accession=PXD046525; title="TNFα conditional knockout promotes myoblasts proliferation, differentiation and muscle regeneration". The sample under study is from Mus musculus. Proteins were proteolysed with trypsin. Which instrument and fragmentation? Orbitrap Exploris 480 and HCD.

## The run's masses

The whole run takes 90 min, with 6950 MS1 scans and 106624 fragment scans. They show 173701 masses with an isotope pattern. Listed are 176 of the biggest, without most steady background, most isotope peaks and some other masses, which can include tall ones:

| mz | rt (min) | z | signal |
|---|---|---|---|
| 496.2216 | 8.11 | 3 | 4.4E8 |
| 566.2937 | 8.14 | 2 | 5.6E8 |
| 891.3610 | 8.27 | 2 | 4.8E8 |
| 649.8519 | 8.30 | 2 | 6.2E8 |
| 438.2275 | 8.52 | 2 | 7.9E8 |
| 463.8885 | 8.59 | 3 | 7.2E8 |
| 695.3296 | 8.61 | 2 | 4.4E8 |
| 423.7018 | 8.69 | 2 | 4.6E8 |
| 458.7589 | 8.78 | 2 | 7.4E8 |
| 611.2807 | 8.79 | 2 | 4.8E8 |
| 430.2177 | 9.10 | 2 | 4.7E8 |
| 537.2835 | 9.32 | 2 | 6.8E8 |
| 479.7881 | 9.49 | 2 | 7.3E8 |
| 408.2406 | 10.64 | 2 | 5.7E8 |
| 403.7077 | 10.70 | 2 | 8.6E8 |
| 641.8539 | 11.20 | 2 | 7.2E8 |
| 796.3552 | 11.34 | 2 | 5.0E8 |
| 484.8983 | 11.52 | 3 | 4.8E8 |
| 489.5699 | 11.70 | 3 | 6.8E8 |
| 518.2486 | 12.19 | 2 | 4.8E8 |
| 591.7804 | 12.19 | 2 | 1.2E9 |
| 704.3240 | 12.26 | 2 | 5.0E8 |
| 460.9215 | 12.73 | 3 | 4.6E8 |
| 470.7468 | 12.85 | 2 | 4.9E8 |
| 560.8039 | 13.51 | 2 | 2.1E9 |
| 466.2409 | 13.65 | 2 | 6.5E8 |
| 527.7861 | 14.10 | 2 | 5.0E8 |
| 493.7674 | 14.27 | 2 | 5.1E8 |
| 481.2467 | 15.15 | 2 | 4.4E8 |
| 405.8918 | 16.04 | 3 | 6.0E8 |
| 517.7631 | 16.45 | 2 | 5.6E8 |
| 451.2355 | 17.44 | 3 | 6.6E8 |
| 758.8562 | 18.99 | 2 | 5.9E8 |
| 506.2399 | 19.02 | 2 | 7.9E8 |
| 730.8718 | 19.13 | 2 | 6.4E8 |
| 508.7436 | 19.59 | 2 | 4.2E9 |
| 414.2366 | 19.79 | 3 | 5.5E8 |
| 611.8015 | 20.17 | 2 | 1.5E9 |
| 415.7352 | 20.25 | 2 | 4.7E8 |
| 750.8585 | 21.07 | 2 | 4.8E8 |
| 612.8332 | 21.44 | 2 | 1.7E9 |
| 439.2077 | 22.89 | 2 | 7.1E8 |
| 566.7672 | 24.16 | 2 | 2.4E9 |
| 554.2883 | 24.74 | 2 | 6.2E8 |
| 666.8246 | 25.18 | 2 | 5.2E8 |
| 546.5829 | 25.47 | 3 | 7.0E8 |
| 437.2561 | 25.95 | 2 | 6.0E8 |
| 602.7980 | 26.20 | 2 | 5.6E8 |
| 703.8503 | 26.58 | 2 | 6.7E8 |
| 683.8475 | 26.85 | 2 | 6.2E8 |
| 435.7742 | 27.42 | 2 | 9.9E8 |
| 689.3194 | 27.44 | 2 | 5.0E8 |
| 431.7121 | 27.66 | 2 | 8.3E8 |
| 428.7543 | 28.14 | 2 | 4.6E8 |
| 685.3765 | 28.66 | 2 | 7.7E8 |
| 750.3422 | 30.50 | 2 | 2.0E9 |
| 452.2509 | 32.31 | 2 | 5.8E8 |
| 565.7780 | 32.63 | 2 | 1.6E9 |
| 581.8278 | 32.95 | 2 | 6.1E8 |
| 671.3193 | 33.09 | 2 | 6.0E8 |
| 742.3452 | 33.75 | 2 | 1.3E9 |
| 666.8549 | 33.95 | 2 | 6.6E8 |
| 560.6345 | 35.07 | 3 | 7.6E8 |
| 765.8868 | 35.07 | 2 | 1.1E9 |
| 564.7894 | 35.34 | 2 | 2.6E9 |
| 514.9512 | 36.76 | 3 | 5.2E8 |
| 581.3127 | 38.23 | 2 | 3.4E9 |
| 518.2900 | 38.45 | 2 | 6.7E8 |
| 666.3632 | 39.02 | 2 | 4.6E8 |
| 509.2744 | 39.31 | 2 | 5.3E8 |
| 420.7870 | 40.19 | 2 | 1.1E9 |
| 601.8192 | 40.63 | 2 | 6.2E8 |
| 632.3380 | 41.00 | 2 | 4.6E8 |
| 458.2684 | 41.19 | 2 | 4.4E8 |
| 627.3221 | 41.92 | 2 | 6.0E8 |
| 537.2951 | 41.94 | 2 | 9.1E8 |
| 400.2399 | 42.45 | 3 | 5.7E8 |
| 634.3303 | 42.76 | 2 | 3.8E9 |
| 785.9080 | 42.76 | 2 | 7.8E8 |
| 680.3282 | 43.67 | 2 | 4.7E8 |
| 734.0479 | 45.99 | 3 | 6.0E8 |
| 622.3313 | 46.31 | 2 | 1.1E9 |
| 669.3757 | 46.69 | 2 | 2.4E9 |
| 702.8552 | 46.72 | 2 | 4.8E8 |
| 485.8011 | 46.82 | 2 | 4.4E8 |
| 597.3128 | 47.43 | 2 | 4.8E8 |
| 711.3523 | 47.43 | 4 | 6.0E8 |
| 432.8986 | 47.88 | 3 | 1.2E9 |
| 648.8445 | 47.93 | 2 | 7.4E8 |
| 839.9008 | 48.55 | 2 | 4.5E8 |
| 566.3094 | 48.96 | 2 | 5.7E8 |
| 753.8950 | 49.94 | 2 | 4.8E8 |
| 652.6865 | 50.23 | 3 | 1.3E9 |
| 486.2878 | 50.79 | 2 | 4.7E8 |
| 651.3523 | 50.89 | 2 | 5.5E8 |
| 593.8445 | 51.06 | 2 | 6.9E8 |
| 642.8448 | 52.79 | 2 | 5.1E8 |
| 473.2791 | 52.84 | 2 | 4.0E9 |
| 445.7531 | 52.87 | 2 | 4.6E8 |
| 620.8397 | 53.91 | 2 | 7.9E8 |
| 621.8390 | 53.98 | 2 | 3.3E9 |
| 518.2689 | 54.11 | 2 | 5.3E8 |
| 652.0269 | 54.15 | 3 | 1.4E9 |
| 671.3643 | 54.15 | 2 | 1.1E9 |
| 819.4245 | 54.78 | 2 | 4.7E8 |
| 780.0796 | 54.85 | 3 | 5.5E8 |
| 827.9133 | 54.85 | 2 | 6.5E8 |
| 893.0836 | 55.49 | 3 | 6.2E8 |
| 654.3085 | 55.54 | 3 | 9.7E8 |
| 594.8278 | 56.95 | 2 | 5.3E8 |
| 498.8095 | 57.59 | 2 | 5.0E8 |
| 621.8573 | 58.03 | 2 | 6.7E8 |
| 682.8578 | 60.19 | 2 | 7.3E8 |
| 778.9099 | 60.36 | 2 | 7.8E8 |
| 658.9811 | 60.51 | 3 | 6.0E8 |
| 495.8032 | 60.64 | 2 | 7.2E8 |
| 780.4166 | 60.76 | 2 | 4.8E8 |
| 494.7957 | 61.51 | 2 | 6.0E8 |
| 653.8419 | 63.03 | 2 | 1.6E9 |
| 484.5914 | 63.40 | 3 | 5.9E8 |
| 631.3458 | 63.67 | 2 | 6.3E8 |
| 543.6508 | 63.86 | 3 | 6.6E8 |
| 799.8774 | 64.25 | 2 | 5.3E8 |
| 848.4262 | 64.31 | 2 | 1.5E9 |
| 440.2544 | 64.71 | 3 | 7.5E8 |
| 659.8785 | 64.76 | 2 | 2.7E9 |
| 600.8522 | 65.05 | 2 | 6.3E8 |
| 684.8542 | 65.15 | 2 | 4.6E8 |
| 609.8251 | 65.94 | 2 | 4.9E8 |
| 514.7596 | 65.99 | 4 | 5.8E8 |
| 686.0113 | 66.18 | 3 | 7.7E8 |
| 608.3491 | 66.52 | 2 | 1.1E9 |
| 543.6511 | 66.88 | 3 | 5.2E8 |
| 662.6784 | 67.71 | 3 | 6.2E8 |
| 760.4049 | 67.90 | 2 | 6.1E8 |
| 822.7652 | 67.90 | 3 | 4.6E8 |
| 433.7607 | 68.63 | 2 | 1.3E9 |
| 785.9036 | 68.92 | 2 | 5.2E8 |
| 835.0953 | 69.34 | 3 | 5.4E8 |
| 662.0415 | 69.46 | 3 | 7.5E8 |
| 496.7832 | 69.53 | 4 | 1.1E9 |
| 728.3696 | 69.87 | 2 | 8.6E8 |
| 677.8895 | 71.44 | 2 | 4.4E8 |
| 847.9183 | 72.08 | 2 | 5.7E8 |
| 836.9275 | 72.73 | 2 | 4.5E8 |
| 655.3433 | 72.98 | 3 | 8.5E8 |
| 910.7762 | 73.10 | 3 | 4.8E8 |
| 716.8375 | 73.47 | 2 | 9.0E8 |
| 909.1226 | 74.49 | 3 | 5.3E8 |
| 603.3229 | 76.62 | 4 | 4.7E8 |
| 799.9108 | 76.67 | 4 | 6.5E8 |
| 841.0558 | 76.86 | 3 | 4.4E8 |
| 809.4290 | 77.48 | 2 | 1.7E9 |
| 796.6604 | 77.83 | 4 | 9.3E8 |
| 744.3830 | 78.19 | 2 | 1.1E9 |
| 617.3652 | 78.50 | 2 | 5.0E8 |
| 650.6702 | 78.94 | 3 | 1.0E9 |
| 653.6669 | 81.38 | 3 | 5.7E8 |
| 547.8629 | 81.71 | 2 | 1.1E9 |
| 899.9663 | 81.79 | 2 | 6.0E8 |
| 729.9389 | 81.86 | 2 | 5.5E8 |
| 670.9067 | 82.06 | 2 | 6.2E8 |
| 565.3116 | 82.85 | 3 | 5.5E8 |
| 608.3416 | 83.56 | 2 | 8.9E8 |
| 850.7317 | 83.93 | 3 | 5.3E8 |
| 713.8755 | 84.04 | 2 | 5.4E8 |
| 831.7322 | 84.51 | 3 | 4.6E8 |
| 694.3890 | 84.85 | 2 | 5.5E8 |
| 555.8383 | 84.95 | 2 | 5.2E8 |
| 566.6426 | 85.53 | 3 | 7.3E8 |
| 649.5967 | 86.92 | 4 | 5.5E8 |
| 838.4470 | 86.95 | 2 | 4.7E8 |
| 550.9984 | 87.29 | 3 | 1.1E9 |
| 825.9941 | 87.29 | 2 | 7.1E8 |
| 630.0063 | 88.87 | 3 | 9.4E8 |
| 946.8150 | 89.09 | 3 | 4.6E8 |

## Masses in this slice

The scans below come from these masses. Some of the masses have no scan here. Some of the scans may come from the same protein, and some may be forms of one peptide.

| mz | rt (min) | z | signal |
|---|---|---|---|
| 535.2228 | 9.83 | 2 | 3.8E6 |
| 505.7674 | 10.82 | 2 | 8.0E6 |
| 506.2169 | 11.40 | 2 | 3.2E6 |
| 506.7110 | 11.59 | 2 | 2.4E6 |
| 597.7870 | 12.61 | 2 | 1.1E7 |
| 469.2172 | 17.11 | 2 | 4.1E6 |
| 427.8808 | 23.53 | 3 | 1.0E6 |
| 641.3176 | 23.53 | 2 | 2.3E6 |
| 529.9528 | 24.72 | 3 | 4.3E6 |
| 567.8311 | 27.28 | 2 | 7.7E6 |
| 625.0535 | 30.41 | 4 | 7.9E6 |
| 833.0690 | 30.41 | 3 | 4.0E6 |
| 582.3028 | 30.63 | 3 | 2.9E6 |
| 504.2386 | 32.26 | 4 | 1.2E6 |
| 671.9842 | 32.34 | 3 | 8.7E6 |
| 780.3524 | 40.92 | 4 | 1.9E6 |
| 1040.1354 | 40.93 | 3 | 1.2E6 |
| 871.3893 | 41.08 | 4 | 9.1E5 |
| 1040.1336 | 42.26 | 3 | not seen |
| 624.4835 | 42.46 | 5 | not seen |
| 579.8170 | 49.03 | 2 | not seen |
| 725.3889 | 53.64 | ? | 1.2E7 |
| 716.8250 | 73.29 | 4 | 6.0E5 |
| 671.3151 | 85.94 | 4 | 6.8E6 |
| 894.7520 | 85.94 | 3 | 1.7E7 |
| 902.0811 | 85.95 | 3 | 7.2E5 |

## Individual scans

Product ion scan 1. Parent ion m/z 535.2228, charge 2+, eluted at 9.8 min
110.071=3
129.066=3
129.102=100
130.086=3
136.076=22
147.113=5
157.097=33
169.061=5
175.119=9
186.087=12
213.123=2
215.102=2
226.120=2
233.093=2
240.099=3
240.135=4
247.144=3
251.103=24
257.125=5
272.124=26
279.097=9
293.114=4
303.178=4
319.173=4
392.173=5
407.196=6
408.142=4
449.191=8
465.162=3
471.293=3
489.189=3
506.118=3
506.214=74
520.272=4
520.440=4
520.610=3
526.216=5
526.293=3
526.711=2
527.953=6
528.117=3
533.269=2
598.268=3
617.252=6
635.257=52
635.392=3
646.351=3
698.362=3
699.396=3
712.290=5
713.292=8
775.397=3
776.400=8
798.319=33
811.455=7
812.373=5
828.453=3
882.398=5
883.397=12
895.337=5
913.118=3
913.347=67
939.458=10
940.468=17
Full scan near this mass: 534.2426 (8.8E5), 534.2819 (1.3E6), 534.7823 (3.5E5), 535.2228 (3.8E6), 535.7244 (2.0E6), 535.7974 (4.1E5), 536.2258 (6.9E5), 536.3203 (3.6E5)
Annotation: 175.119 -> y1, 392.173 -> y3, 449.191 -> y4, 506.214 -> y5, 635.257 -> y6, 798.319 -> y7, 913.347 -> y8, 157.097 -> b2, 272.124 -> b3, 489.189 -> y5-NH3, 617.252 -> y6-H2O, 129.102 -> a2, 526.216 -> parent-H2O²⁺, 526.711 -> parent-NH3²⁺, 215.102 -> internal VD, 251.103 -> internal DY-CO, 279.097 -> internal DY, 293.114 -> internal YE, 408.142 -> internal DYE, 465.162 -> internal DYEG, 136.076 -> imm Y
Call: GVDYEGGGC[Carbamidomethyl]R (prob. 99%)
Further peaks fit a co-eluting peptide: GQAVDYDGSR, 2+, precursor 534.24. Ions: 186.087 -> b2, 257.125 -> b3, 319.173 -> y3, 712.290 -> y6, 882.398 -> y8

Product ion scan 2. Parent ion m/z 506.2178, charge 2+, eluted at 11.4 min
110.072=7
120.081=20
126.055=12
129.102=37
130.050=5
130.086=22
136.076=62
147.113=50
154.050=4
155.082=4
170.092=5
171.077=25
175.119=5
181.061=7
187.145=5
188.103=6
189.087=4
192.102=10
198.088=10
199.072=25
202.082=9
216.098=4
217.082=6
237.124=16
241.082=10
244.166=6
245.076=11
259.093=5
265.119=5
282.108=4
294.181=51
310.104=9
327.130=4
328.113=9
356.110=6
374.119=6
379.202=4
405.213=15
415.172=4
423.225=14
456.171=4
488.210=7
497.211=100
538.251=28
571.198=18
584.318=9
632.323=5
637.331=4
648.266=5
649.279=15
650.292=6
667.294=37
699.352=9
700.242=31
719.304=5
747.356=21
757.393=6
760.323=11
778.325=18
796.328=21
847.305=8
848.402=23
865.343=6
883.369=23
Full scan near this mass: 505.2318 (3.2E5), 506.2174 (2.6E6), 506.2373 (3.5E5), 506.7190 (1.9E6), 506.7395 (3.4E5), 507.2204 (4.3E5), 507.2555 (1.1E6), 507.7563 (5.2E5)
Annotation: 147.113 -> y1, 294.181 -> y2, 423.225 -> y3, 538.251 -> y4, 667.294 -> y5, 883.369 -> y7, 216.098 -> b2, 129.102 -> y1-H2O, 130.086 -> y1-NH3, 405.213 -> y3-H2O, 649.279 -> y5-H2O, 778.325 -> y6-H2O, 198.088 -> b2-H2O, 199.072 -> b2-NH3, 327.130 -> b3-H2O, 328.113 -> b3-NH3, 456.171 -> b4-H2O, 571.198 -> b5-H2O, 700.242 -> b6-H2O, 847.305 -> b7-H2O, 188.103 -> a2, 497.211 -> parent-H2O²⁺, 189.087 -> internal SE-CO, 217.082 -> internal SE, 241.082 -> internal EE-H2O, 245.076 -> internal ED, 259.093 -> internal EE, 356.110 -> internal EED-H2O, 374.119 -> internal EED, 120.081 -> imm F
Call: QSEEDEFK (prob. 99%)

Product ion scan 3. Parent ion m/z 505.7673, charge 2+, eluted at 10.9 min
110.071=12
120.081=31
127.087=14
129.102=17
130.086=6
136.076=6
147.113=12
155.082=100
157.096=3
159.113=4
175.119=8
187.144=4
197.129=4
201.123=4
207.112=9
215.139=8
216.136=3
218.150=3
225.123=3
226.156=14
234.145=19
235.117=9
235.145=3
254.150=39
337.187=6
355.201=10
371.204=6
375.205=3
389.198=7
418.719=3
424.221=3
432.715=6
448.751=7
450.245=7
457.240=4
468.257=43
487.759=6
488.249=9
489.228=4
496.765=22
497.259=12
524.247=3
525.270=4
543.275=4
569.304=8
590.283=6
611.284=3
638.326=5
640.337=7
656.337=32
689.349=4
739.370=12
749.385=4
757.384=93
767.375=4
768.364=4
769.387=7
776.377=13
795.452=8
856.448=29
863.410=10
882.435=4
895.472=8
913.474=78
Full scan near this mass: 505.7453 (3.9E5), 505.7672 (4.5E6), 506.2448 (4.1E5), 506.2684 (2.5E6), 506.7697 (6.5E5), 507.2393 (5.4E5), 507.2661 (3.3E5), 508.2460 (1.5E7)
Annotation: 147.113 -> y1, 234.145 -> y2, 371.204 -> y3, 468.257 -> y4, 569.304 -> y5, 656.337 -> y6, 757.384 -> y7, 856.448 -> y8, 913.474 -> y9, 457.240 -> y9²⁺, 155.082 -> b2, 254.150 -> b3, 355.201 -> b4, 543.275 -> b6, 640.337 -> b7, 389.198 -> b8²⁺, 432.715 -> b9²⁺, 129.102 -> y1-H2O, 130.086 -> y1-NH3, 216.136 -> y2-H2O, 450.245 -> y4-H2O, 638.326 -> y6-H2O, 739.370 -> y7-H2O, 895.472 -> y9-H2O, 337.187 -> b4-H2O, 424.221 -> b5-H2O, 525.270 -> b6-H2O, 127.087 -> a2, 226.156 -> a3, 496.765 -> parent-H2O²⁺, 497.259 -> parent-NH3²⁺, 157.096 -> internal GV, 201.123 -> internal VT, 235.117 -> internal PH, 110.071 -> imm H
Call: PGVTSTPHSK (prob. 99%)

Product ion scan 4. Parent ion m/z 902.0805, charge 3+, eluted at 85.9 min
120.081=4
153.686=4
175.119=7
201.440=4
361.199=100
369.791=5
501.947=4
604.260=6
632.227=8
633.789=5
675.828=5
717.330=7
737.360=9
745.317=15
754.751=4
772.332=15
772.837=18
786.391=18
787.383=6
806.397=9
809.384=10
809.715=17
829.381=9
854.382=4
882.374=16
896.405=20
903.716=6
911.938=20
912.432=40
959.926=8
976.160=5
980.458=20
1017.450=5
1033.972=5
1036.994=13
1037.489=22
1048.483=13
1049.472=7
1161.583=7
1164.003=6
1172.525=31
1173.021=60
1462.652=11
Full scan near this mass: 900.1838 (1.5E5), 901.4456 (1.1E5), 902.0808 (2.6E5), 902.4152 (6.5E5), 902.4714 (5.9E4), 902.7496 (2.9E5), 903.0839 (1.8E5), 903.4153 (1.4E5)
Annotation: 175.119 -> y1, 361.199 -> y2, 786.391 -> y6, 1048.483 -> y8, 1161.583 -> y9, 911.938 -> y14²⁺, 980.458 -> y15²⁺, 1036.994 -> y16²⁺, 809.384 -> y19³⁺, 632.227 -> b5, 745.317 -> b6, 882.374 -> b7, 772.332 -> b12²⁺, 959.926 -> b15²⁺, 1172.525 -> b19²⁺, 1164.003 -> b19-NH3²⁺, 854.382 -> a7, 896.405 -> parent-NH3³⁺, 120.081 -> imm F, 772.837 -> b12²⁺ M+1, 809.715 -> y19³⁺ M+1, 912.432 -> y14²⁺ M+1, 1037.489 -> y16²⁺ M+1, 1173.021 -> b19²⁺ M+1
Call: YDTDHLHPDLWQIFDNPVDWR with a sodium ion in place of a proton (+21.982 Da); the site is not settled (prob. 40%)

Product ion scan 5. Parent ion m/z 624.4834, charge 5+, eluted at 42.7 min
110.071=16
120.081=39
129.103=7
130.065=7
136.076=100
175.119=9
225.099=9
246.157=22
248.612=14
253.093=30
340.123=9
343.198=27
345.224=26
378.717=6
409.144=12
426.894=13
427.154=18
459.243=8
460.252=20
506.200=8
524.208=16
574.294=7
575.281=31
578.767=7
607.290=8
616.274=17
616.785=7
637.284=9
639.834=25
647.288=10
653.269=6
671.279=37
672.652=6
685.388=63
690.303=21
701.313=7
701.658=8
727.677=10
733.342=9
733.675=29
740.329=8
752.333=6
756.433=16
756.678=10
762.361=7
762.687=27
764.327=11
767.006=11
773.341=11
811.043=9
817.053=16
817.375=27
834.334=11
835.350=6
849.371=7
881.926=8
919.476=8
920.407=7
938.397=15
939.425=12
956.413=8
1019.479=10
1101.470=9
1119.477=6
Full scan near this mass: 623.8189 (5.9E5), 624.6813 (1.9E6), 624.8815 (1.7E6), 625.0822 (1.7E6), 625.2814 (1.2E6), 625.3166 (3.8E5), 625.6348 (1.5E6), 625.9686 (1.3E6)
Annotation: 175.119 -> y1, 246.157 -> y2, 345.224 -> y3, 460.252 -> y4, 575.281 -> y5, 690.303 -> y6, 1019.479 -> y9, 578.767 -> y10²⁺, 647.288 -> y11²⁺, 740.329 -> y13²⁺, 881.926 -> y16²⁺, 733.342 -> y20³⁺, 762.361 -> y21³⁺, 253.093 -> b2, 340.123 -> b3, 427.154 -> b4, 524.208 -> b5, 671.279 -> b6, 834.334 -> b7, 409.144 -> b4-H2O, 506.200 -> b5-H2O, 653.269 -> b6-H2O, 225.099 -> a2, 110.071 -> imm H, 120.081 -> imm F, 136.076 -> imm Y
Call: DHSSPFYSPSHNGLLADHHESLDN[Deamidated]DVAR (prob. 98%)

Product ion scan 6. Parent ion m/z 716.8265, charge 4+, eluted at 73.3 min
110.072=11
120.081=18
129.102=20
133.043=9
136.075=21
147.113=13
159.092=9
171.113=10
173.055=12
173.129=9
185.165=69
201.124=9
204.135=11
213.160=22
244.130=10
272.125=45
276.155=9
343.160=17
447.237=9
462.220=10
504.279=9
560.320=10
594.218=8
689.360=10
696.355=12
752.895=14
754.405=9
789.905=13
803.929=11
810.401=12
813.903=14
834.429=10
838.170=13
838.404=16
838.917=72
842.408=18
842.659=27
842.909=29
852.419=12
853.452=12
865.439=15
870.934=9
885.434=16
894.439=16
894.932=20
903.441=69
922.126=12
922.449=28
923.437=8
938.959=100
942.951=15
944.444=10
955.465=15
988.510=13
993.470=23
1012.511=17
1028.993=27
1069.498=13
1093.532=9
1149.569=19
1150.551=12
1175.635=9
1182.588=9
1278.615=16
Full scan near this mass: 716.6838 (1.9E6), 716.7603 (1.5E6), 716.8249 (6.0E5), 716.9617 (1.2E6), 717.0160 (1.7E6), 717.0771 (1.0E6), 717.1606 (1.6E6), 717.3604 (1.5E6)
Annotation: 147.113 -> y1, 204.135 -> y2, 447.237 -> y4, 560.320 -> y5, 689.360 -> y6, 852.419 -> y7, 789.905 -> y13²⁺, 594.218 -> b9²⁺, 129.102 -> y1-H2O, 110.072 -> imm H, 133.043 -> imm C(cam), 136.075 -> imm Y, 159.092 -> imm W
Call: WLHC[Carbamidomethyl]DAC[Carbamidomethyl]EDVC[Carbamidomethyl]DKPLLYEIGWGK (prob. 90%)
Further peaks fit a co-eluting peptide: GDVAEGDLIEHFSQFGAVEK, 3+, precursor 716.68. Ions: 173.055 -> b2, 272.125 -> b3, 276.155 -> y2, 343.160 -> b4, 865.439 -> y8, 1012.511 -> y9, 1149.569 -> y10, 1278.615 -> y11

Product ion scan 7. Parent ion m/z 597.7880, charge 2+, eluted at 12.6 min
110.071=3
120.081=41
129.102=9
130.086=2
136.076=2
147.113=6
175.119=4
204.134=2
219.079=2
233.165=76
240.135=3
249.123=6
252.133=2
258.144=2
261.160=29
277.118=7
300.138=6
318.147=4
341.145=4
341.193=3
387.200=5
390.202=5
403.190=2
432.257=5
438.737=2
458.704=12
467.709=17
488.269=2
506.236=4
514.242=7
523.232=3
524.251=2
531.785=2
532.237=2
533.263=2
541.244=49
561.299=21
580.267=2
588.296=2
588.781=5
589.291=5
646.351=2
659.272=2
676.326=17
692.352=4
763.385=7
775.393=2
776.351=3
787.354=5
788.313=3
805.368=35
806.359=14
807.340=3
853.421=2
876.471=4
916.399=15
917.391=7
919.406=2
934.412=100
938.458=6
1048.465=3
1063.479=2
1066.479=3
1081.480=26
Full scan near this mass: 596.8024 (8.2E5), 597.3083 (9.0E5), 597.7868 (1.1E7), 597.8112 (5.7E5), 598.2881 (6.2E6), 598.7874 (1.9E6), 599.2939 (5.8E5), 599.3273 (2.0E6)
Annotation: 147.113 -> y1, 432.257 -> y3, 561.299 -> y4, 676.326 -> y5, 805.368 -> y6, 403.190 -> y6²⁺, 934.412 -> y7, 467.709 -> y7²⁺, 1081.480 -> y8, 541.244 -> y8²⁺, 261.160 -> b2, 390.202 -> b3, 1048.465 -> b8, 129.102 -> y1-H2O, 130.086 -> y1-NH3, 258.144 -> y2-H2O, 787.354 -> y6-H2O, 916.399 -> y7-H2O, 917.391 -> y7-NH3, 458.704 -> y7-H2O²⁺, 1063.479 -> y8-H2O, 532.237 -> y8-H2O²⁺, 233.165 -> a2, 588.781 -> parent-H2O²⁺, 249.123 -> internal FE-CO, 277.118 -> internal FE, 120.081 -> imm F
Call: LFEEDEREK (prob. 99%)

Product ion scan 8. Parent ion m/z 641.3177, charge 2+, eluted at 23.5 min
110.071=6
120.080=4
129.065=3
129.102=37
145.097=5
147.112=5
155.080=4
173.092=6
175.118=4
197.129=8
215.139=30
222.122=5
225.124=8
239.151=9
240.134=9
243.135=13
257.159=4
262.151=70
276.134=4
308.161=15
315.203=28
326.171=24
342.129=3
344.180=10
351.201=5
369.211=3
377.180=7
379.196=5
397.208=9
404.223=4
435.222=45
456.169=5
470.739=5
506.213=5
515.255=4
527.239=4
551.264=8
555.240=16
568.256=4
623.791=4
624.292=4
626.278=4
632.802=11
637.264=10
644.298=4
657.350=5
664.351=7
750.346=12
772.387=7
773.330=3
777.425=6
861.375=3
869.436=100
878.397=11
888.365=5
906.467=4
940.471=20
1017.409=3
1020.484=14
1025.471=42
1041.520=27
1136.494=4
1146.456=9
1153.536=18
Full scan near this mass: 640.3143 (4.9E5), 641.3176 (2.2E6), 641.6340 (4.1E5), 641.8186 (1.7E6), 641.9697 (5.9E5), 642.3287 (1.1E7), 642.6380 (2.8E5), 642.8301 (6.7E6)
Annotation: 175.118 -> y1, 262.151 -> y2, 377.180 -> y3, 506.213 -> y4, 637.264 -> y5, 750.346 -> y6, 878.397 -> y7, 1025.471 -> y8, 1153.536 -> y9, 257.159 -> b2, 404.223 -> b3, 1020.484 -> b8, 861.375 -> y7-NH3, 1136.494 -> y9-NH3, 568.256 -> y9-H2O²⁺, 239.151 -> b2-H2O, 240.134 -> b2-NH3, 515.255 -> b4-NH3, 632.802 -> parent-NH3²⁺, 120.080 -> imm F
Call: KQFQLMEN[Deamidated]SR (prob. 99%)

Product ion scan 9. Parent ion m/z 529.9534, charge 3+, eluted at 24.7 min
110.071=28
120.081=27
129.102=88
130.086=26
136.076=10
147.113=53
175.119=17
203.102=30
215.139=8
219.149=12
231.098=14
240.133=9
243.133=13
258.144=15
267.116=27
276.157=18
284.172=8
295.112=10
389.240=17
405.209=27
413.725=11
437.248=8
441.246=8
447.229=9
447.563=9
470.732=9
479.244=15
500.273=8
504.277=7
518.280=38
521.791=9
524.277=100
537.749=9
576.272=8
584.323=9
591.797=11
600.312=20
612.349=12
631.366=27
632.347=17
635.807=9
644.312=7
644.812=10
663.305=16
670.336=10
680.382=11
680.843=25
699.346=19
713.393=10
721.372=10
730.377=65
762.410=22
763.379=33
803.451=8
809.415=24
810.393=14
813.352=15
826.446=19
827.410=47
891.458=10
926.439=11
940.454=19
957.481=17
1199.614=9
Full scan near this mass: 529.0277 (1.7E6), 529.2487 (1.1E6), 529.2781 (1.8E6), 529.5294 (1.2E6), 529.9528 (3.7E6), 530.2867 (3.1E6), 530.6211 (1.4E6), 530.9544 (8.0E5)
Annotation: 147.113 -> y1, 276.157 -> y2, 389.240 -> y3, 518.280 -> y4, 631.366 -> y5, 762.410 -> y6, 891.458 -> y7, 680.843 -> y11²⁺, 730.377 -> y12²⁺, 826.446 -> b7, 413.725 -> b7²⁺, 957.481 -> b8, 479.244 -> b8²⁺, 1199.614 -> b10, 600.312 -> b10²⁺, 721.372 -> b12²⁺, 129.102 -> y1-H2O, 130.086 -> y1-NH3, 258.144 -> y2-H2O, 500.273 -> y4-H2O, 680.382 -> b6-NH3, 809.415 -> b7-NH3, 405.209 -> b7-NH3²⁺, 940.454 -> b8-NH3, 470.732 -> b8-NH3²⁺, 591.797 -> b10-NH3²⁺, 524.277 -> parent-NH3³⁺, 215.139 -> internal IE-CO, 243.133 -> internal IE
Call: KVRPSEEMIELEK (prob. 99%)

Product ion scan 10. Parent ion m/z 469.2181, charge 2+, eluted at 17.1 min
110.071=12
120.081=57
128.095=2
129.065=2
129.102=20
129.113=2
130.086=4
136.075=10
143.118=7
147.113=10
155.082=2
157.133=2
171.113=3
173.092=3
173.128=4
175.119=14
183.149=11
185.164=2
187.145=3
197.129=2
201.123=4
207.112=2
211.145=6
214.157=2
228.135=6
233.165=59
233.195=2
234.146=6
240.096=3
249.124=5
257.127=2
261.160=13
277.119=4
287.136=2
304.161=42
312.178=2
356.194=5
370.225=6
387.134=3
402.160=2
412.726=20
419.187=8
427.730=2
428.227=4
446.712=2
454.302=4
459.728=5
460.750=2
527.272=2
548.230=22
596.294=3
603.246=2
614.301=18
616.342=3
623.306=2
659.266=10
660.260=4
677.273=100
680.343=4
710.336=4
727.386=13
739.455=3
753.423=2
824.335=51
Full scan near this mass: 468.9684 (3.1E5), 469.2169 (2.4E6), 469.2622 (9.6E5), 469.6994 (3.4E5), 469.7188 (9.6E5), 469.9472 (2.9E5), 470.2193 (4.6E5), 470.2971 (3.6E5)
Relative to scan 7, the neutral mass is about 257.14 Da lighter. Recurring here: scan 7's b2. Moved by the same mass: that scan's y3 to 175.119 (y1 here), y4 to 304.161 (y2 here), y5 to 419.187 (y3 here), y6 to 548.230 (y4 here), y7 to 677.273 (y5 here).
Annotation: 175.119 -> y1, 304.161 -> y2, 419.187 -> y3, 548.230 -> y4, 677.273 -> y5, 824.335 -> y6, 261.160 -> b2, 287.136 -> y2-NH3, 402.160 -> y3-NH3, 659.266 -> y5-H2O, 233.165 -> a2, 249.124 -> internal FE-CO, 277.119 -> internal FE, 120.081 -> imm F, 129.113 -> imm R
Call: LFEEDER (prob. 99%)

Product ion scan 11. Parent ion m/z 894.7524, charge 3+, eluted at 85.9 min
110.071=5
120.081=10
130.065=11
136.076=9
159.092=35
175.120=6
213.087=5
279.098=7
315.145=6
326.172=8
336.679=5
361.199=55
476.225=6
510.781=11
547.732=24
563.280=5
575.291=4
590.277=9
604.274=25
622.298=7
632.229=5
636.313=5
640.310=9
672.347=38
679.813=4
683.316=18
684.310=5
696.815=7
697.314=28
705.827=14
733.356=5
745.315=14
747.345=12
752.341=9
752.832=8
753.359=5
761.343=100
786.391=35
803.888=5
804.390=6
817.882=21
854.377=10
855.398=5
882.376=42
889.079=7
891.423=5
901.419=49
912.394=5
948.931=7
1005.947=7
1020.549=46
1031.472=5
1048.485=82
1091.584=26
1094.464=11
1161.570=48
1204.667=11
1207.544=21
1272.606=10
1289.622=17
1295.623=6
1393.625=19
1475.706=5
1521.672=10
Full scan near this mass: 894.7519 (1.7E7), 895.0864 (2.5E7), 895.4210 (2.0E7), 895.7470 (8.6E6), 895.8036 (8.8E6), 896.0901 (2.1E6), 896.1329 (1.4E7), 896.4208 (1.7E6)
Annotation: 175.120 -> y1, 361.199 -> y2, 476.225 -> y3, 575.291 -> y4, 672.347 -> y5, 336.679 -> y5²⁺, 786.391 -> y6, 901.419 -> y7, 1048.485 -> y8, 1161.570 -> y9, 1289.622 -> y10, 1475.706 -> y11, 279.098 -> b2, 632.229 -> b5, 745.315 -> b6, 882.376 -> b7, 1094.464 -> b9, 547.732 -> b9²⁺, 1207.544 -> b10, 604.274 -> b10²⁺, 1393.625 -> b11, 697.314 -> b11²⁺, 1521.672 -> b12, 761.343 -> b12²⁺, 817.882 -> b13²⁺, 891.423 -> b14²⁺, 948.931 -> b15²⁺, 1005.947 -> b16²⁺, 1272.606 -> y10-NH3, 636.313 -> y10-H2O²⁺, 752.341 -> b12-H2O²⁺, 752.832 -> b12-NH3²⁺, 854.377 -> a7, 889.079 -> parent-NH3³⁺, 213.087 -> internal PD, 315.145 -> internal WQ, 326.172 -> internal PDL, 640.310 -> internal PDLWQ, 110.071 -> imm H, 120.081 -> imm F, 136.076 -> imm Y, 159.092 -> imm W
Call: YDTDHLHPDLWQIFDNPVDWR (prob. 99%)

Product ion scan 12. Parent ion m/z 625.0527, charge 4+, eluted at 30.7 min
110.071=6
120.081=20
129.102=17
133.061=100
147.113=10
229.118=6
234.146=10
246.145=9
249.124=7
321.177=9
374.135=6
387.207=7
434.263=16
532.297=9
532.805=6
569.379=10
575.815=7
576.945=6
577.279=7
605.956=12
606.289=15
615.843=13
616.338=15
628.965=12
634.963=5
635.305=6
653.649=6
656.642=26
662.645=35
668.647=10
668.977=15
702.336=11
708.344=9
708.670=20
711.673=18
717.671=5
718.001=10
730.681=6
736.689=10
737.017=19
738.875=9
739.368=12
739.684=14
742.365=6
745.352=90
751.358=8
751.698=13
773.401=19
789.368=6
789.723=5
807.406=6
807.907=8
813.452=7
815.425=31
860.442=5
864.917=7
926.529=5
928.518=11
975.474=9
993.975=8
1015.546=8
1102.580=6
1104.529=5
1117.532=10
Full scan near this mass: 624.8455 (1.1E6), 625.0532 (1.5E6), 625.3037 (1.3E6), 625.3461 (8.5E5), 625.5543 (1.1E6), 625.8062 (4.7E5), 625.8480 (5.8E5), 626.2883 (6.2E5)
Annotation: 133.061 -> y1, 246.145 -> y2, 789.368 -> b6, 738.875 -> b12²⁺, 807.406 -> b13²⁺, 864.917 -> b14²⁺, 576.945 -> b14³⁺, 605.956 -> b15³⁺, 634.963 -> b16³⁺, 668.647 -> b17³⁺, 717.671 -> b18³⁺, 751.358 -> b19³⁺, 229.118 -> y2-NH3, 993.975 -> b17-NH3²⁺, 1117.532 -> b19-H2O²⁺, 110.071 -> imm H, 120.081 -> imm F, 577.279 -> b14³⁺ M+1, 606.289 -> b15³⁺ M+1, 668.977 -> b17³⁺ M+1, 718.001 -> b18³⁺ M+1, 751.698 -> b19³⁺ M+1, 807.907 -> b13²⁺ M+1
Call: YRPDEQPSLRPHHDSSTFTLN (prob. 99%)

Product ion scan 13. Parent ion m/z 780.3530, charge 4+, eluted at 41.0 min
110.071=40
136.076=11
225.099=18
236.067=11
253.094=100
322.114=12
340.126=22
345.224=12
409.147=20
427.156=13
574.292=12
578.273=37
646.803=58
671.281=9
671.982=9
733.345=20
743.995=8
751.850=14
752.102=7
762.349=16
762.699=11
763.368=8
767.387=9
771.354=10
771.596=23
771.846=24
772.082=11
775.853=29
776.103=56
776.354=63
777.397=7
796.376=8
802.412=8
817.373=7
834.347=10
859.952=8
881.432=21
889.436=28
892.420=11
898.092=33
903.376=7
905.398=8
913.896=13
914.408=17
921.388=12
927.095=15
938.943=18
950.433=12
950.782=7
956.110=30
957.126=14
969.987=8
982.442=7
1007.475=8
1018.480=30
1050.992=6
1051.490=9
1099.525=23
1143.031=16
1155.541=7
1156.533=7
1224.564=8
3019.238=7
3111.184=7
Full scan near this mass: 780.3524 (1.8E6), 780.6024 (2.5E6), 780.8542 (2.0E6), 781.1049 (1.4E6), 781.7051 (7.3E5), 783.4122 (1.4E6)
Same neutral mass as scan 5, at another charge, but 2 min earlier. A modification may sit on another residue here, which would move the fragments between the two sites. Shared peaks include that scan's b2, b3, b4, b6, b7, y3, y20³⁺ and y21³⁺.
Annotation: 345.224 -> y3, 574.292 -> y5, 802.412 -> y7, 889.436 -> y8, 1018.480 -> y9, 1155.541 -> y10, 578.273 -> y10²⁺, 646.803 -> y11²⁺, 796.376 -> y14²⁺, 881.432 -> y16²⁺, 938.943 -> y17²⁺, 1007.475 -> y18²⁺, 671.982 -> y18³⁺, 1050.992 -> y19²⁺, 1099.525 -> y20²⁺, 733.345 -> y20³⁺, 1143.031 -> y21²⁺, 762.349 -> y21³⁺, 1224.564 -> y22²⁺, 898.092 -> y24³⁺, 927.095 -> y25³⁺, 956.110 -> y26³⁺, 253.094 -> b2, 340.126 -> b3, 427.156 -> b4, 671.281 -> b6, 834.347 -> b7, 921.388 -> b8, 913.896 -> b17²⁺, 982.442 -> b18²⁺, 743.995 -> b20³⁺, 322.114 -> b3-H2O, 409.147 -> b4-H2O, 903.376 -> b8-H2O, 905.398 -> b17-NH3²⁺, 225.099 -> a2, 775.853 -> parent-H2O⁴⁺, 776.103 -> parent-NH3⁴⁺, 110.071 -> imm H, 136.076 -> imm Y, 776.354 -> parent-NH3⁴⁺ M+1, 1051.490 -> y19²⁺ M+1
Call: DHSSPFYSPSHN[Deamidated]GLLADHHESLDNDVAR (prob. 99%)

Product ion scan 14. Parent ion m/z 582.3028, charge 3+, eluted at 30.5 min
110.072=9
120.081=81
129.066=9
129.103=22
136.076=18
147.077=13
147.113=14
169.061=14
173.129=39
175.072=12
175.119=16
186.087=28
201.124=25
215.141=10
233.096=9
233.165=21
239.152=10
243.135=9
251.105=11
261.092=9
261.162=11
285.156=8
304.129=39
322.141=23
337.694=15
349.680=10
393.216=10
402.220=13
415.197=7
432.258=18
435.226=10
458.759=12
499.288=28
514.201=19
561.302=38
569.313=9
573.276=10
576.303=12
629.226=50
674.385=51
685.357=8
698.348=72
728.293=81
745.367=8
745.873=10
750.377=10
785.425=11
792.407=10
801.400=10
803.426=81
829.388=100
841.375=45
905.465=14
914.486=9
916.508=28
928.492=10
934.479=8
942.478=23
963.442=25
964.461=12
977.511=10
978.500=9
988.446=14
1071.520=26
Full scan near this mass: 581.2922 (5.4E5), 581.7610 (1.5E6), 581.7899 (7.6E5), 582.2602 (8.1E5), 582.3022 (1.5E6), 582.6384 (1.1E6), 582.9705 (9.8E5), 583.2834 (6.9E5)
Annotation: 175.119 -> y1, 432.258 -> y3, 561.302 -> y4, 674.385 -> y5, 337.694 -> y5²⁺, 803.426 -> y6, 402.220 -> y6²⁺, 916.508 -> y7, 458.759 -> y7²⁺, 745.367 -> y12²⁺, 569.313 -> b5, 285.156 -> b5²⁺, 698.348 -> b6, 349.680 -> b6²⁺, 829.388 -> b7, 415.197 -> b7²⁺, 942.478 -> b8, 1071.520 -> b9, 785.425 -> y6-H2O, 393.216 -> y6-H2O²⁺, 239.152 -> b2-NH3, 120.081 -> b2-NH3²⁺, 801.400 -> a7, 576.303 -> parent-H2O³⁺, 215.141 -> internal IE-CO, 233.096 -> internal EM-CO, 243.135 -> internal IE, 261.092 -> internal EM, 745.873 -> y12²⁺ M+1
Call: VRPSEEMIELEKER (prob. 99%)

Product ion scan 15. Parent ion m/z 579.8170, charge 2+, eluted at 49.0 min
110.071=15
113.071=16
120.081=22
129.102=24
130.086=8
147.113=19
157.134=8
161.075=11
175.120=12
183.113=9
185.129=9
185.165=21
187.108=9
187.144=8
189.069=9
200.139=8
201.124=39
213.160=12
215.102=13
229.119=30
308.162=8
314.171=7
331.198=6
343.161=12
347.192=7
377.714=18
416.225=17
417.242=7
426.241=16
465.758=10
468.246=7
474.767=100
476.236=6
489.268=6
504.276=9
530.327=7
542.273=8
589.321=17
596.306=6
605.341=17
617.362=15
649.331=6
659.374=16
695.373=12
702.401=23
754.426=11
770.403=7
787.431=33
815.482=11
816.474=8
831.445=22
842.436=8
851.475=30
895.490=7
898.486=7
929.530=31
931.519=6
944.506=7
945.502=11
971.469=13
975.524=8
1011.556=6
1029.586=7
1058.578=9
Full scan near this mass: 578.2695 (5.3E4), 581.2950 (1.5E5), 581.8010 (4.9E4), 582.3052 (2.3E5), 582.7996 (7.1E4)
Annotation: 175.120 -> y1, 504.276 -> y4, 617.362 -> y5, 754.426 -> y6, 377.714 -> y6²⁺, 851.475 -> y7, 426.241 -> y7²⁺, 474.767 -> y8²⁺, 308.162 -> b3, 542.273 -> b5, 465.758 -> y8-H2O²⁺, 1029.586 -> y9-H2O, 183.113 -> a2, 110.071 -> imm H
Call: [Gln->pyro-Glu]-QVPPHIELSR (prob. 99%)
Further peaks fit a co-eluting peptide: VENLLLEAEK, 2+, precursor 579.33. Ions: 147.113 -> y1, 229.119 -> b2, 343.161 -> b3, 347.192 -> y3, 476.236 -> y4, 589.321 -> y5, 702.401 -> y6, 929.530 -> y8, 1058.578 -> y9

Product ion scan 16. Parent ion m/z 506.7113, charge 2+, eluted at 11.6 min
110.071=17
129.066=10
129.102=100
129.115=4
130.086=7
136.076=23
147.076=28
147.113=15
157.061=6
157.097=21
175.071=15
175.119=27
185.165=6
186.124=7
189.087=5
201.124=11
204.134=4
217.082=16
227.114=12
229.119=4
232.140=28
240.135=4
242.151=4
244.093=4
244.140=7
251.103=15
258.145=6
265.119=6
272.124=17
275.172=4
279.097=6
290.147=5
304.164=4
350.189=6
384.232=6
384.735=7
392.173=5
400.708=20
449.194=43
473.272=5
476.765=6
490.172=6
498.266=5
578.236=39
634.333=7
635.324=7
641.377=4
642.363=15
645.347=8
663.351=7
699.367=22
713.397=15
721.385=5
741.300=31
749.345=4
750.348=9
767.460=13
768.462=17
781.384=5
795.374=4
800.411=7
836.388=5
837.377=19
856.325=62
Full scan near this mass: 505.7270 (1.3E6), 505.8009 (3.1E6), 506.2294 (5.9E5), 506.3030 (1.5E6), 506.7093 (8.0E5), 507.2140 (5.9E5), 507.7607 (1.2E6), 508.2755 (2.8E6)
Compared with scan 1, the neutral mass is about 57.02 Da lighter. Recurring here: that scan's b2, b3 and y1. Moved by the same mass: scan 1's y4 to 392.173, y5 to 449.194, y6 to 578.236, y7 to 741.300, y8 to 856.325.
Annotation: 175.119 -> y1, 392.173 -> y4, 449.194 -> y5, 578.236 -> y6, 741.300 -> y7, 856.325 -> y8, 157.097 -> b2, 272.124 -> b3, 129.102 -> a2, 244.093 -> internal EGG, 251.103 -> internal DY-CO, 279.097 -> internal DY, 129.115 -> imm R, 136.076 -> imm Y
Call: GVDYEGGGCR (prob. 99%)

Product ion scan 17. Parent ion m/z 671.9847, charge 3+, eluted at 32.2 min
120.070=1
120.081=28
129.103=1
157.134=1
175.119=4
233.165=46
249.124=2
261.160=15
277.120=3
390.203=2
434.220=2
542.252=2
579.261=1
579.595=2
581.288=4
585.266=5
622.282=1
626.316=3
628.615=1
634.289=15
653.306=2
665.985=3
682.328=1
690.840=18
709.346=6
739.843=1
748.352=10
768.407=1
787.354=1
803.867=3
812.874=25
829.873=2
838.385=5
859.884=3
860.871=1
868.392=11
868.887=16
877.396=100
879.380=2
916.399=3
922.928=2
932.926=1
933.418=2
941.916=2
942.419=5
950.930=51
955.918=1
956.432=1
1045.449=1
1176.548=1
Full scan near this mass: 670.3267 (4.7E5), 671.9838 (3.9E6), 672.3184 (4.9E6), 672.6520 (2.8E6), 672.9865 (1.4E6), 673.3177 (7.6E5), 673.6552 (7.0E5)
Relative to scan 7, this peptide measures about 819.37 Da heavier. Shared peaks include scan 7's b2 and b3. Moved by the same mass, divided by the ion's charge: that scan's y6²⁺ to 812.874 (y12²⁺ here), y7²⁺ to 877.396 (y13²⁺ here), y8²⁺ to 950.930 (y14²⁺ here).
Annotation: 175.119 -> y1, 434.220 -> y3, 581.288 -> y4, 709.346 -> y5, 838.385 -> y6, 626.316 -> y9²⁺, 690.840 -> y10²⁺, 748.352 -> y11²⁺, 812.874 -> y12²⁺, 542.252 -> y12³⁺, 877.396 -> y13²⁺, 585.266 -> y13³⁺, 950.930 -> y14²⁺, 634.289 -> y14³⁺, 261.160 -> b2, 390.203 -> b3, 1176.548 -> b9, 653.306 -> b10²⁺, 682.328 -> y10-NH3²⁺, 739.843 -> y11-NH3²⁺, 803.867 -> y12-H2O²⁺, 868.392 -> y13-H2O²⁺, 868.887 -> y13-NH3²⁺, 941.916 -> y14-H2O²⁺, 942.419 -> y14-NH3²⁺, 233.165 -> a2, 665.985 -> parent-H2O³⁺, 249.124 -> internal FE-CO, 277.120 -> internal FE, 120.081 -> imm F
Call: LFEEDEREKEQFC[Carbamidomethyl]VR (prob. 99%)

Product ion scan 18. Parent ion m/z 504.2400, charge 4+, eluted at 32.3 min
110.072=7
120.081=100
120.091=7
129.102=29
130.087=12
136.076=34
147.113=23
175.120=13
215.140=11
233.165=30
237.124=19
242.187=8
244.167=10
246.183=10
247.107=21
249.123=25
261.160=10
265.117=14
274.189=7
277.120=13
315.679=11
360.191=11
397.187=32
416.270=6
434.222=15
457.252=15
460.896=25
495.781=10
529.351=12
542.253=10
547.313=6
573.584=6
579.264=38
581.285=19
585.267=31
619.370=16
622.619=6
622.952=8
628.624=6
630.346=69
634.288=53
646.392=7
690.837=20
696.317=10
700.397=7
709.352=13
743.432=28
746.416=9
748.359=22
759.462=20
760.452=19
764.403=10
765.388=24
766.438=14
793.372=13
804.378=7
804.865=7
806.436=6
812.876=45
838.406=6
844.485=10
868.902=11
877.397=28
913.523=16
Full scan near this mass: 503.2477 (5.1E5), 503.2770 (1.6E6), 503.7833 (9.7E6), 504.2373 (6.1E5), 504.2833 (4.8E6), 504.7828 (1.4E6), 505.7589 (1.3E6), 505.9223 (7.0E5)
The same neutral mass as scan 17, in a different charge state and at about the same time. Recurring here: scan 17's y5, y10²⁺, y11²⁺, y12²⁺, y12³⁺, y13²⁺, y13³⁺ and y14³⁺.
Annotation: 175.120 -> y1, 274.189 -> y2, 434.222 -> y3, 581.285 -> y4, 709.352 -> y5, 690.837 -> y10²⁺, 460.896 -> y10³⁺, 748.359 -> y11²⁺, 812.876 -> y12²⁺, 542.253 -> y12³⁺, 877.397 -> y13²⁺, 585.267 -> y13³⁺, 634.288 -> y14³⁺, 261.160 -> b2, 233.165 -> a2, 120.081 -> imm F
Call: LFEEDEREKEQFC[Carbamidomethyl]VR (prob. 99%)

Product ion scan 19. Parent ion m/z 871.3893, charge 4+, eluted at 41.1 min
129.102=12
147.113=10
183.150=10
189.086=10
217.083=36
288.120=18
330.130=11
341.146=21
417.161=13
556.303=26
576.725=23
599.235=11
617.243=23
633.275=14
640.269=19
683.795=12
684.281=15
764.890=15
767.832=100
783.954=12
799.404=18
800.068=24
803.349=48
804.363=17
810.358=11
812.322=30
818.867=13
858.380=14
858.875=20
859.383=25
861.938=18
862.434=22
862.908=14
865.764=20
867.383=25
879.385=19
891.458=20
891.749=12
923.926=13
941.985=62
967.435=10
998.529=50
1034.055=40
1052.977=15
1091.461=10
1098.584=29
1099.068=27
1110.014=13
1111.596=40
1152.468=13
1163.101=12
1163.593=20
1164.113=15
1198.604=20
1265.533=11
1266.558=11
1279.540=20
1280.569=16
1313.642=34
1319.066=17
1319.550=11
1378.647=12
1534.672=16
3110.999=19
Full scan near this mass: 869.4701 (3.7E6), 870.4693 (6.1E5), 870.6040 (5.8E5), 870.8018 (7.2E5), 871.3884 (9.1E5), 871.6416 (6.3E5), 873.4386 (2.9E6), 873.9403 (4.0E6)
Annotation: 1279.540 -> y12, 640.269 -> y12²⁺, 683.795 -> y13²⁺, 1534.672 -> y15, 767.832 -> y15²⁺, 803.349 -> y16²⁺, 867.383 -> y17²⁺, 923.926 -> y18²⁺, 967.435 -> y19²⁺, 1052.977 -> y21²⁺, 812.322 -> b8, 1152.468 -> b11, 576.725 -> b11²⁺, 1265.533 -> b12, 633.275 -> b12²⁺, 1378.647 -> b13, 818.867 -> b16²⁺, 858.380 -> y17-H2O²⁺, 858.875 -> y17-NH3²⁺, 810.358 -> b16-NH3²⁺, 341.146 -> internal DQP, 859.383 -> y17-NH3²⁺ M+1
Call: AN[Deamidated]GHSTDQPQDLLGNSLQAPASPSSSTSSHC[Carbamidomethyl]SSR (prob. 90%)

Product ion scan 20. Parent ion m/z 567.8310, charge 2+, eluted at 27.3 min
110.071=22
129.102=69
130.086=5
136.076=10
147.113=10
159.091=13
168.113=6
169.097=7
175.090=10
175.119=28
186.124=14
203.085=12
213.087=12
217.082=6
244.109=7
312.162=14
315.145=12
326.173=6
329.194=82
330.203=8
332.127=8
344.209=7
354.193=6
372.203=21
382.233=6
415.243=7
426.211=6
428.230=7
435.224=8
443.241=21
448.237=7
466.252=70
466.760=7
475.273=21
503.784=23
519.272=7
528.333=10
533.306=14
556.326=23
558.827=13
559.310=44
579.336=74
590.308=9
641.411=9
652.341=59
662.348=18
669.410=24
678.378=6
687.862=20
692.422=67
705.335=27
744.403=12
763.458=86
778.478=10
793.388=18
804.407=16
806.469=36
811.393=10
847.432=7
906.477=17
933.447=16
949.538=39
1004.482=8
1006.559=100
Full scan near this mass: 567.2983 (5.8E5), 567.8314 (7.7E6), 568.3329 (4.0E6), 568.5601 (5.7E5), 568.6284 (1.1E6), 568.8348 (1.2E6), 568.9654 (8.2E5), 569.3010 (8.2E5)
Annotation: 175.119 -> y1, 329.194 -> y3, 466.252 -> y4, 579.336 -> y5, 692.422 -> y6, 763.458 -> y7, 382.233 -> y7²⁺, 949.538 -> y8, 475.273 -> y8²⁺, 1006.559 -> y9, 503.784 -> y9²⁺, 186.124 -> b2, 372.203 -> b3, 443.241 -> b4, 556.326 -> b5, 669.410 -> b6, 806.469 -> b7, 466.760 -> y8-NH3²⁺, 168.113 -> b2-H2O, 169.097 -> b2-NH3, 354.193 -> b3-H2O, 426.211 -> b4-NH3, 344.209 -> a3, 415.243 -> a4, 528.333 -> a5, 641.411 -> a6, 778.478 -> a7, 558.827 -> parent-H2O²⁺, 244.109 -> internal GW, 315.145 -> internal GWA, 428.230 -> internal GWAL, 110.071 -> imm H, 159.091 -> imm W
Call: KGWALLHPGR (prob. 99%)

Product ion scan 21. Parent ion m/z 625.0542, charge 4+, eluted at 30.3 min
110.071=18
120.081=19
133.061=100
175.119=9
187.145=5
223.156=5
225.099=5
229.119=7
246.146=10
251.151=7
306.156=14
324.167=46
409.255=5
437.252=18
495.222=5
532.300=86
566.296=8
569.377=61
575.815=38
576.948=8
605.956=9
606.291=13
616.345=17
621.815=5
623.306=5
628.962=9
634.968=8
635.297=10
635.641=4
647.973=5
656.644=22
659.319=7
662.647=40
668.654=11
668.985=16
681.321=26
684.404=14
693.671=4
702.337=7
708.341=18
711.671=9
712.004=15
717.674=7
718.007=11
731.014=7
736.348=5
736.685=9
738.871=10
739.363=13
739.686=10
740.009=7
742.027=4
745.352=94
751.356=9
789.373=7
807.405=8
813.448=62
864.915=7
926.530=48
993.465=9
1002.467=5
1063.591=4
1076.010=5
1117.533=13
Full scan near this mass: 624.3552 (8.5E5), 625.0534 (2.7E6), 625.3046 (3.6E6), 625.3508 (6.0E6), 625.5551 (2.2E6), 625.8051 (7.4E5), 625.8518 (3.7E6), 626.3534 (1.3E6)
Same precursor as scan 12 and at about the same time. Shared peaks include that scan's b14³⁺, b15³⁺, b16³⁺, b17³⁺, b18³⁺, b19³⁺, y1 and y2.
Annotation: 133.061 -> y1, 246.146 -> y2, 621.815 -> b10²⁺, 738.871 -> b12²⁺, 807.405 -> b13²⁺, 864.915 -> b14²⁺, 576.948 -> b14³⁺, 605.956 -> b15³⁺, 634.968 -> b16³⁺, 1002.467 -> b17²⁺, 668.654 -> b17³⁺, 1076.010 -> b18²⁺, 717.674 -> b18³⁺, 751.356 -> b19³⁺, 229.119 -> y2-NH3, 993.465 -> b17-H2O²⁺, 1117.533 -> b19-H2O²⁺, 110.071 -> imm H, 120.081 -> imm F, 606.291 -> b15³⁺ M+1, 635.297 -> b16³⁺ M+1, 668.985 -> b17³⁺ M+1, 718.007 -> b18³⁺ M+1
Call: YRPDEQPSLRPHHDSSTFTLN (prob. 99%)

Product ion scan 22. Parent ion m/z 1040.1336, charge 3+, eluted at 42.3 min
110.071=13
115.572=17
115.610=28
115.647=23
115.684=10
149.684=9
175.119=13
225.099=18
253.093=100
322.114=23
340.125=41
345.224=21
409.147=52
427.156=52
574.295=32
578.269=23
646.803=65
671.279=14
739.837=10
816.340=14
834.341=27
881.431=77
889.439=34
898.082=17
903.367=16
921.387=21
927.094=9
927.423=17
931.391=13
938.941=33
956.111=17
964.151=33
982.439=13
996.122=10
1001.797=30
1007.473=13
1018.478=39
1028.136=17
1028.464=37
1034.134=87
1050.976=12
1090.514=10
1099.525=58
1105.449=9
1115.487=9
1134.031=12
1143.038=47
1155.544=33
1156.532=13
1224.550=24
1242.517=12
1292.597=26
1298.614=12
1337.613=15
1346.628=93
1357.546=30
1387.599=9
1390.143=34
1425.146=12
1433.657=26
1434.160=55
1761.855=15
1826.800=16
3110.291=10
Same neutral mass as scan 5, at another charge and at about the same time. A modification may sit on another residue here, which would move the fragments between the two sites. Shared peaks include scan 5's b2, b3, b4, b6, b7, y1 and y3.
Annotation: 175.119 -> y1, 345.224 -> y3, 574.295 -> y5, 889.439 -> y8, 1018.478 -> y9, 1155.544 -> y10, 578.269 -> y10²⁺, 1292.597 -> y11, 646.803 -> y11²⁺, 739.837 -> y13²⁺, 1761.855 -> y16, 881.431 -> y16²⁺, 938.941 -> y17²⁺, 1007.473 -> y18²⁺, 1099.525 -> y20²⁺, 1143.038 -> y21²⁺, 1224.550 -> y22²⁺, 1346.628 -> y24²⁺, 1390.143 -> y25²⁺, 927.094 -> y25³⁺, 1433.657 -> y26²⁺, 956.111 -> y26³⁺, 1001.797 -> y27³⁺, 253.093 -> b2, 340.125 -> b3, 427.156 -> b4, 671.279 -> b6, 834.341 -> b7, 1105.449 -> b10, 1242.517 -> b11, 1357.546 -> b12, 1826.800 -> b17, 982.439 -> b18²⁺, 1115.487 -> b20²⁺, 1387.599 -> b25²⁺, 1090.514 -> y20-H2O²⁺, 1134.031 -> y21-H2O²⁺, 1337.613 -> y24-H2O²⁺, 1425.146 -> y26-NH3²⁺, 322.114 -> b3-H2O, 409.147 -> b4-H2O, 816.340 -> b7-H2O, 903.367 -> b8-H2O, 225.099 -> a2, 1034.134 -> parent-H2O³⁺, 110.071 -> imm H, 927.423 -> y25³⁺ M+1, 1434.160 -> y26²⁺ M+1
Call: DHSSPFYSPSHN[Deamidated]GLLADHHESLDNDVAR (prob. 99%)

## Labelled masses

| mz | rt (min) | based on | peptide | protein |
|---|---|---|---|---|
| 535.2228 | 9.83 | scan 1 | GVDYEGGGC[Carbamidomethyl]R | Plod3 |
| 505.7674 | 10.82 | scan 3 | PGVTSTPHSK | Pakap |
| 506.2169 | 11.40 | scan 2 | QSEEDEFK | Pakap |
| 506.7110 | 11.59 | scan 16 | GVDYEGGGCR | Plod3 |
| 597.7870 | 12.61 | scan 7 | LFEEDEREK | Pakap |
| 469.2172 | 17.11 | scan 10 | LFEEDER | Pakap |
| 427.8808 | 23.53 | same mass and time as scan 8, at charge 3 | KQFQLMEN[Deamidated]SR | Pakap |
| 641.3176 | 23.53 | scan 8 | KQFQLMEN[Deamidated]SR | Pakap |
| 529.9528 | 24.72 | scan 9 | KVRPSEEMIELEK | Pakap |
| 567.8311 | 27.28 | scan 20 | KGWALLHPGR | Plod3 (or a close relative) |
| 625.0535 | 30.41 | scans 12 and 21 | YRPDEQPSLRPHHDSSTFTLN | Plod3 |
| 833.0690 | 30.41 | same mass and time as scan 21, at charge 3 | YRPDEQPSLRPHHDSSTFTLN | Plod3 |
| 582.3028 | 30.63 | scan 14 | VRPSEEMIELEKER | Pakap |
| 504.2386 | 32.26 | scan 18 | LFEEDEREKEQFC[Carbamidomethyl]VR | Pakap |
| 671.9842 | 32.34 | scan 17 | LFEEDEREKEQFC[Carbamidomethyl]VR | Pakap |
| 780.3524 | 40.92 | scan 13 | DHSSPFYSPSHN[Deamidated]GLLADHHESLDNDVAR | Pakap |
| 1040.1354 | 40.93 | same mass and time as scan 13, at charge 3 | DHSSPFYSPSHN[Deamidated]GLLADHHESLDNDVAR | Pakap |
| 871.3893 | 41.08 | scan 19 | AN[Deamidated]GHSTDQPQDLLGNSLQAPASPSSSTSSHC[Carbamidomethyl]SSR | Pakap |
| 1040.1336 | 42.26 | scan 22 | DHSSPFYSPSHN[Deamidated]GLLADHHESLDNDVAR | Pakap |
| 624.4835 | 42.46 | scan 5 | DHSSPFYSPSHNGLLADHHESLDN[Deamidated]DVAR | Pakap |
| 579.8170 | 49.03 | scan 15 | [Gln->pyro-Glu]-QVPPHIELSR | Pakap |
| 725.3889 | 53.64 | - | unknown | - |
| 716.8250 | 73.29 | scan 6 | WLHC[Carbamidomethyl]DAC[Carbamidomethyl]EDVC[Carbamidomethyl]DKPLLYEIGWGK | Ngly1 |
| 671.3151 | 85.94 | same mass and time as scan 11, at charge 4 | YDTDHLHPDLWQIFDNPVDWR | Plod3 |
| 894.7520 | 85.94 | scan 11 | YDTDHLHPDLWQIFDNPVDWR | Plod3 |
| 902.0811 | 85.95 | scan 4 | YDTDHLHPDLWQIFDNPVDWR + a sodium ion in place of a proton (+21.982 Da) (site open) (only a guess) | Plod3, if the peptide is right |

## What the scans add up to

- Scans 1, 11, 12, 16, 20 and 21: 4 peptides of Multifunctional procollagen lysine hydroxylase and glycosyltransferase LH3 (Plod3, Q9R0E1). These scans cover residues 524-544, 659-679, 686-695 and 708-717 of its 741 residues. 1 of the peptides could also come from a close relative. Scan 4 may belong here too.
- Scans 2, 3, 5, 7, 8, 9, 10, 13, 14, 15, 17, 18, 19 and 22: 11 peptides of PALM2-AKAP2 fusion protein (Pakap, O54931). These scans cover residues 69-76, 210-247, 306-315, 327-360, 389-418 and 545-554 of its 1089 residues.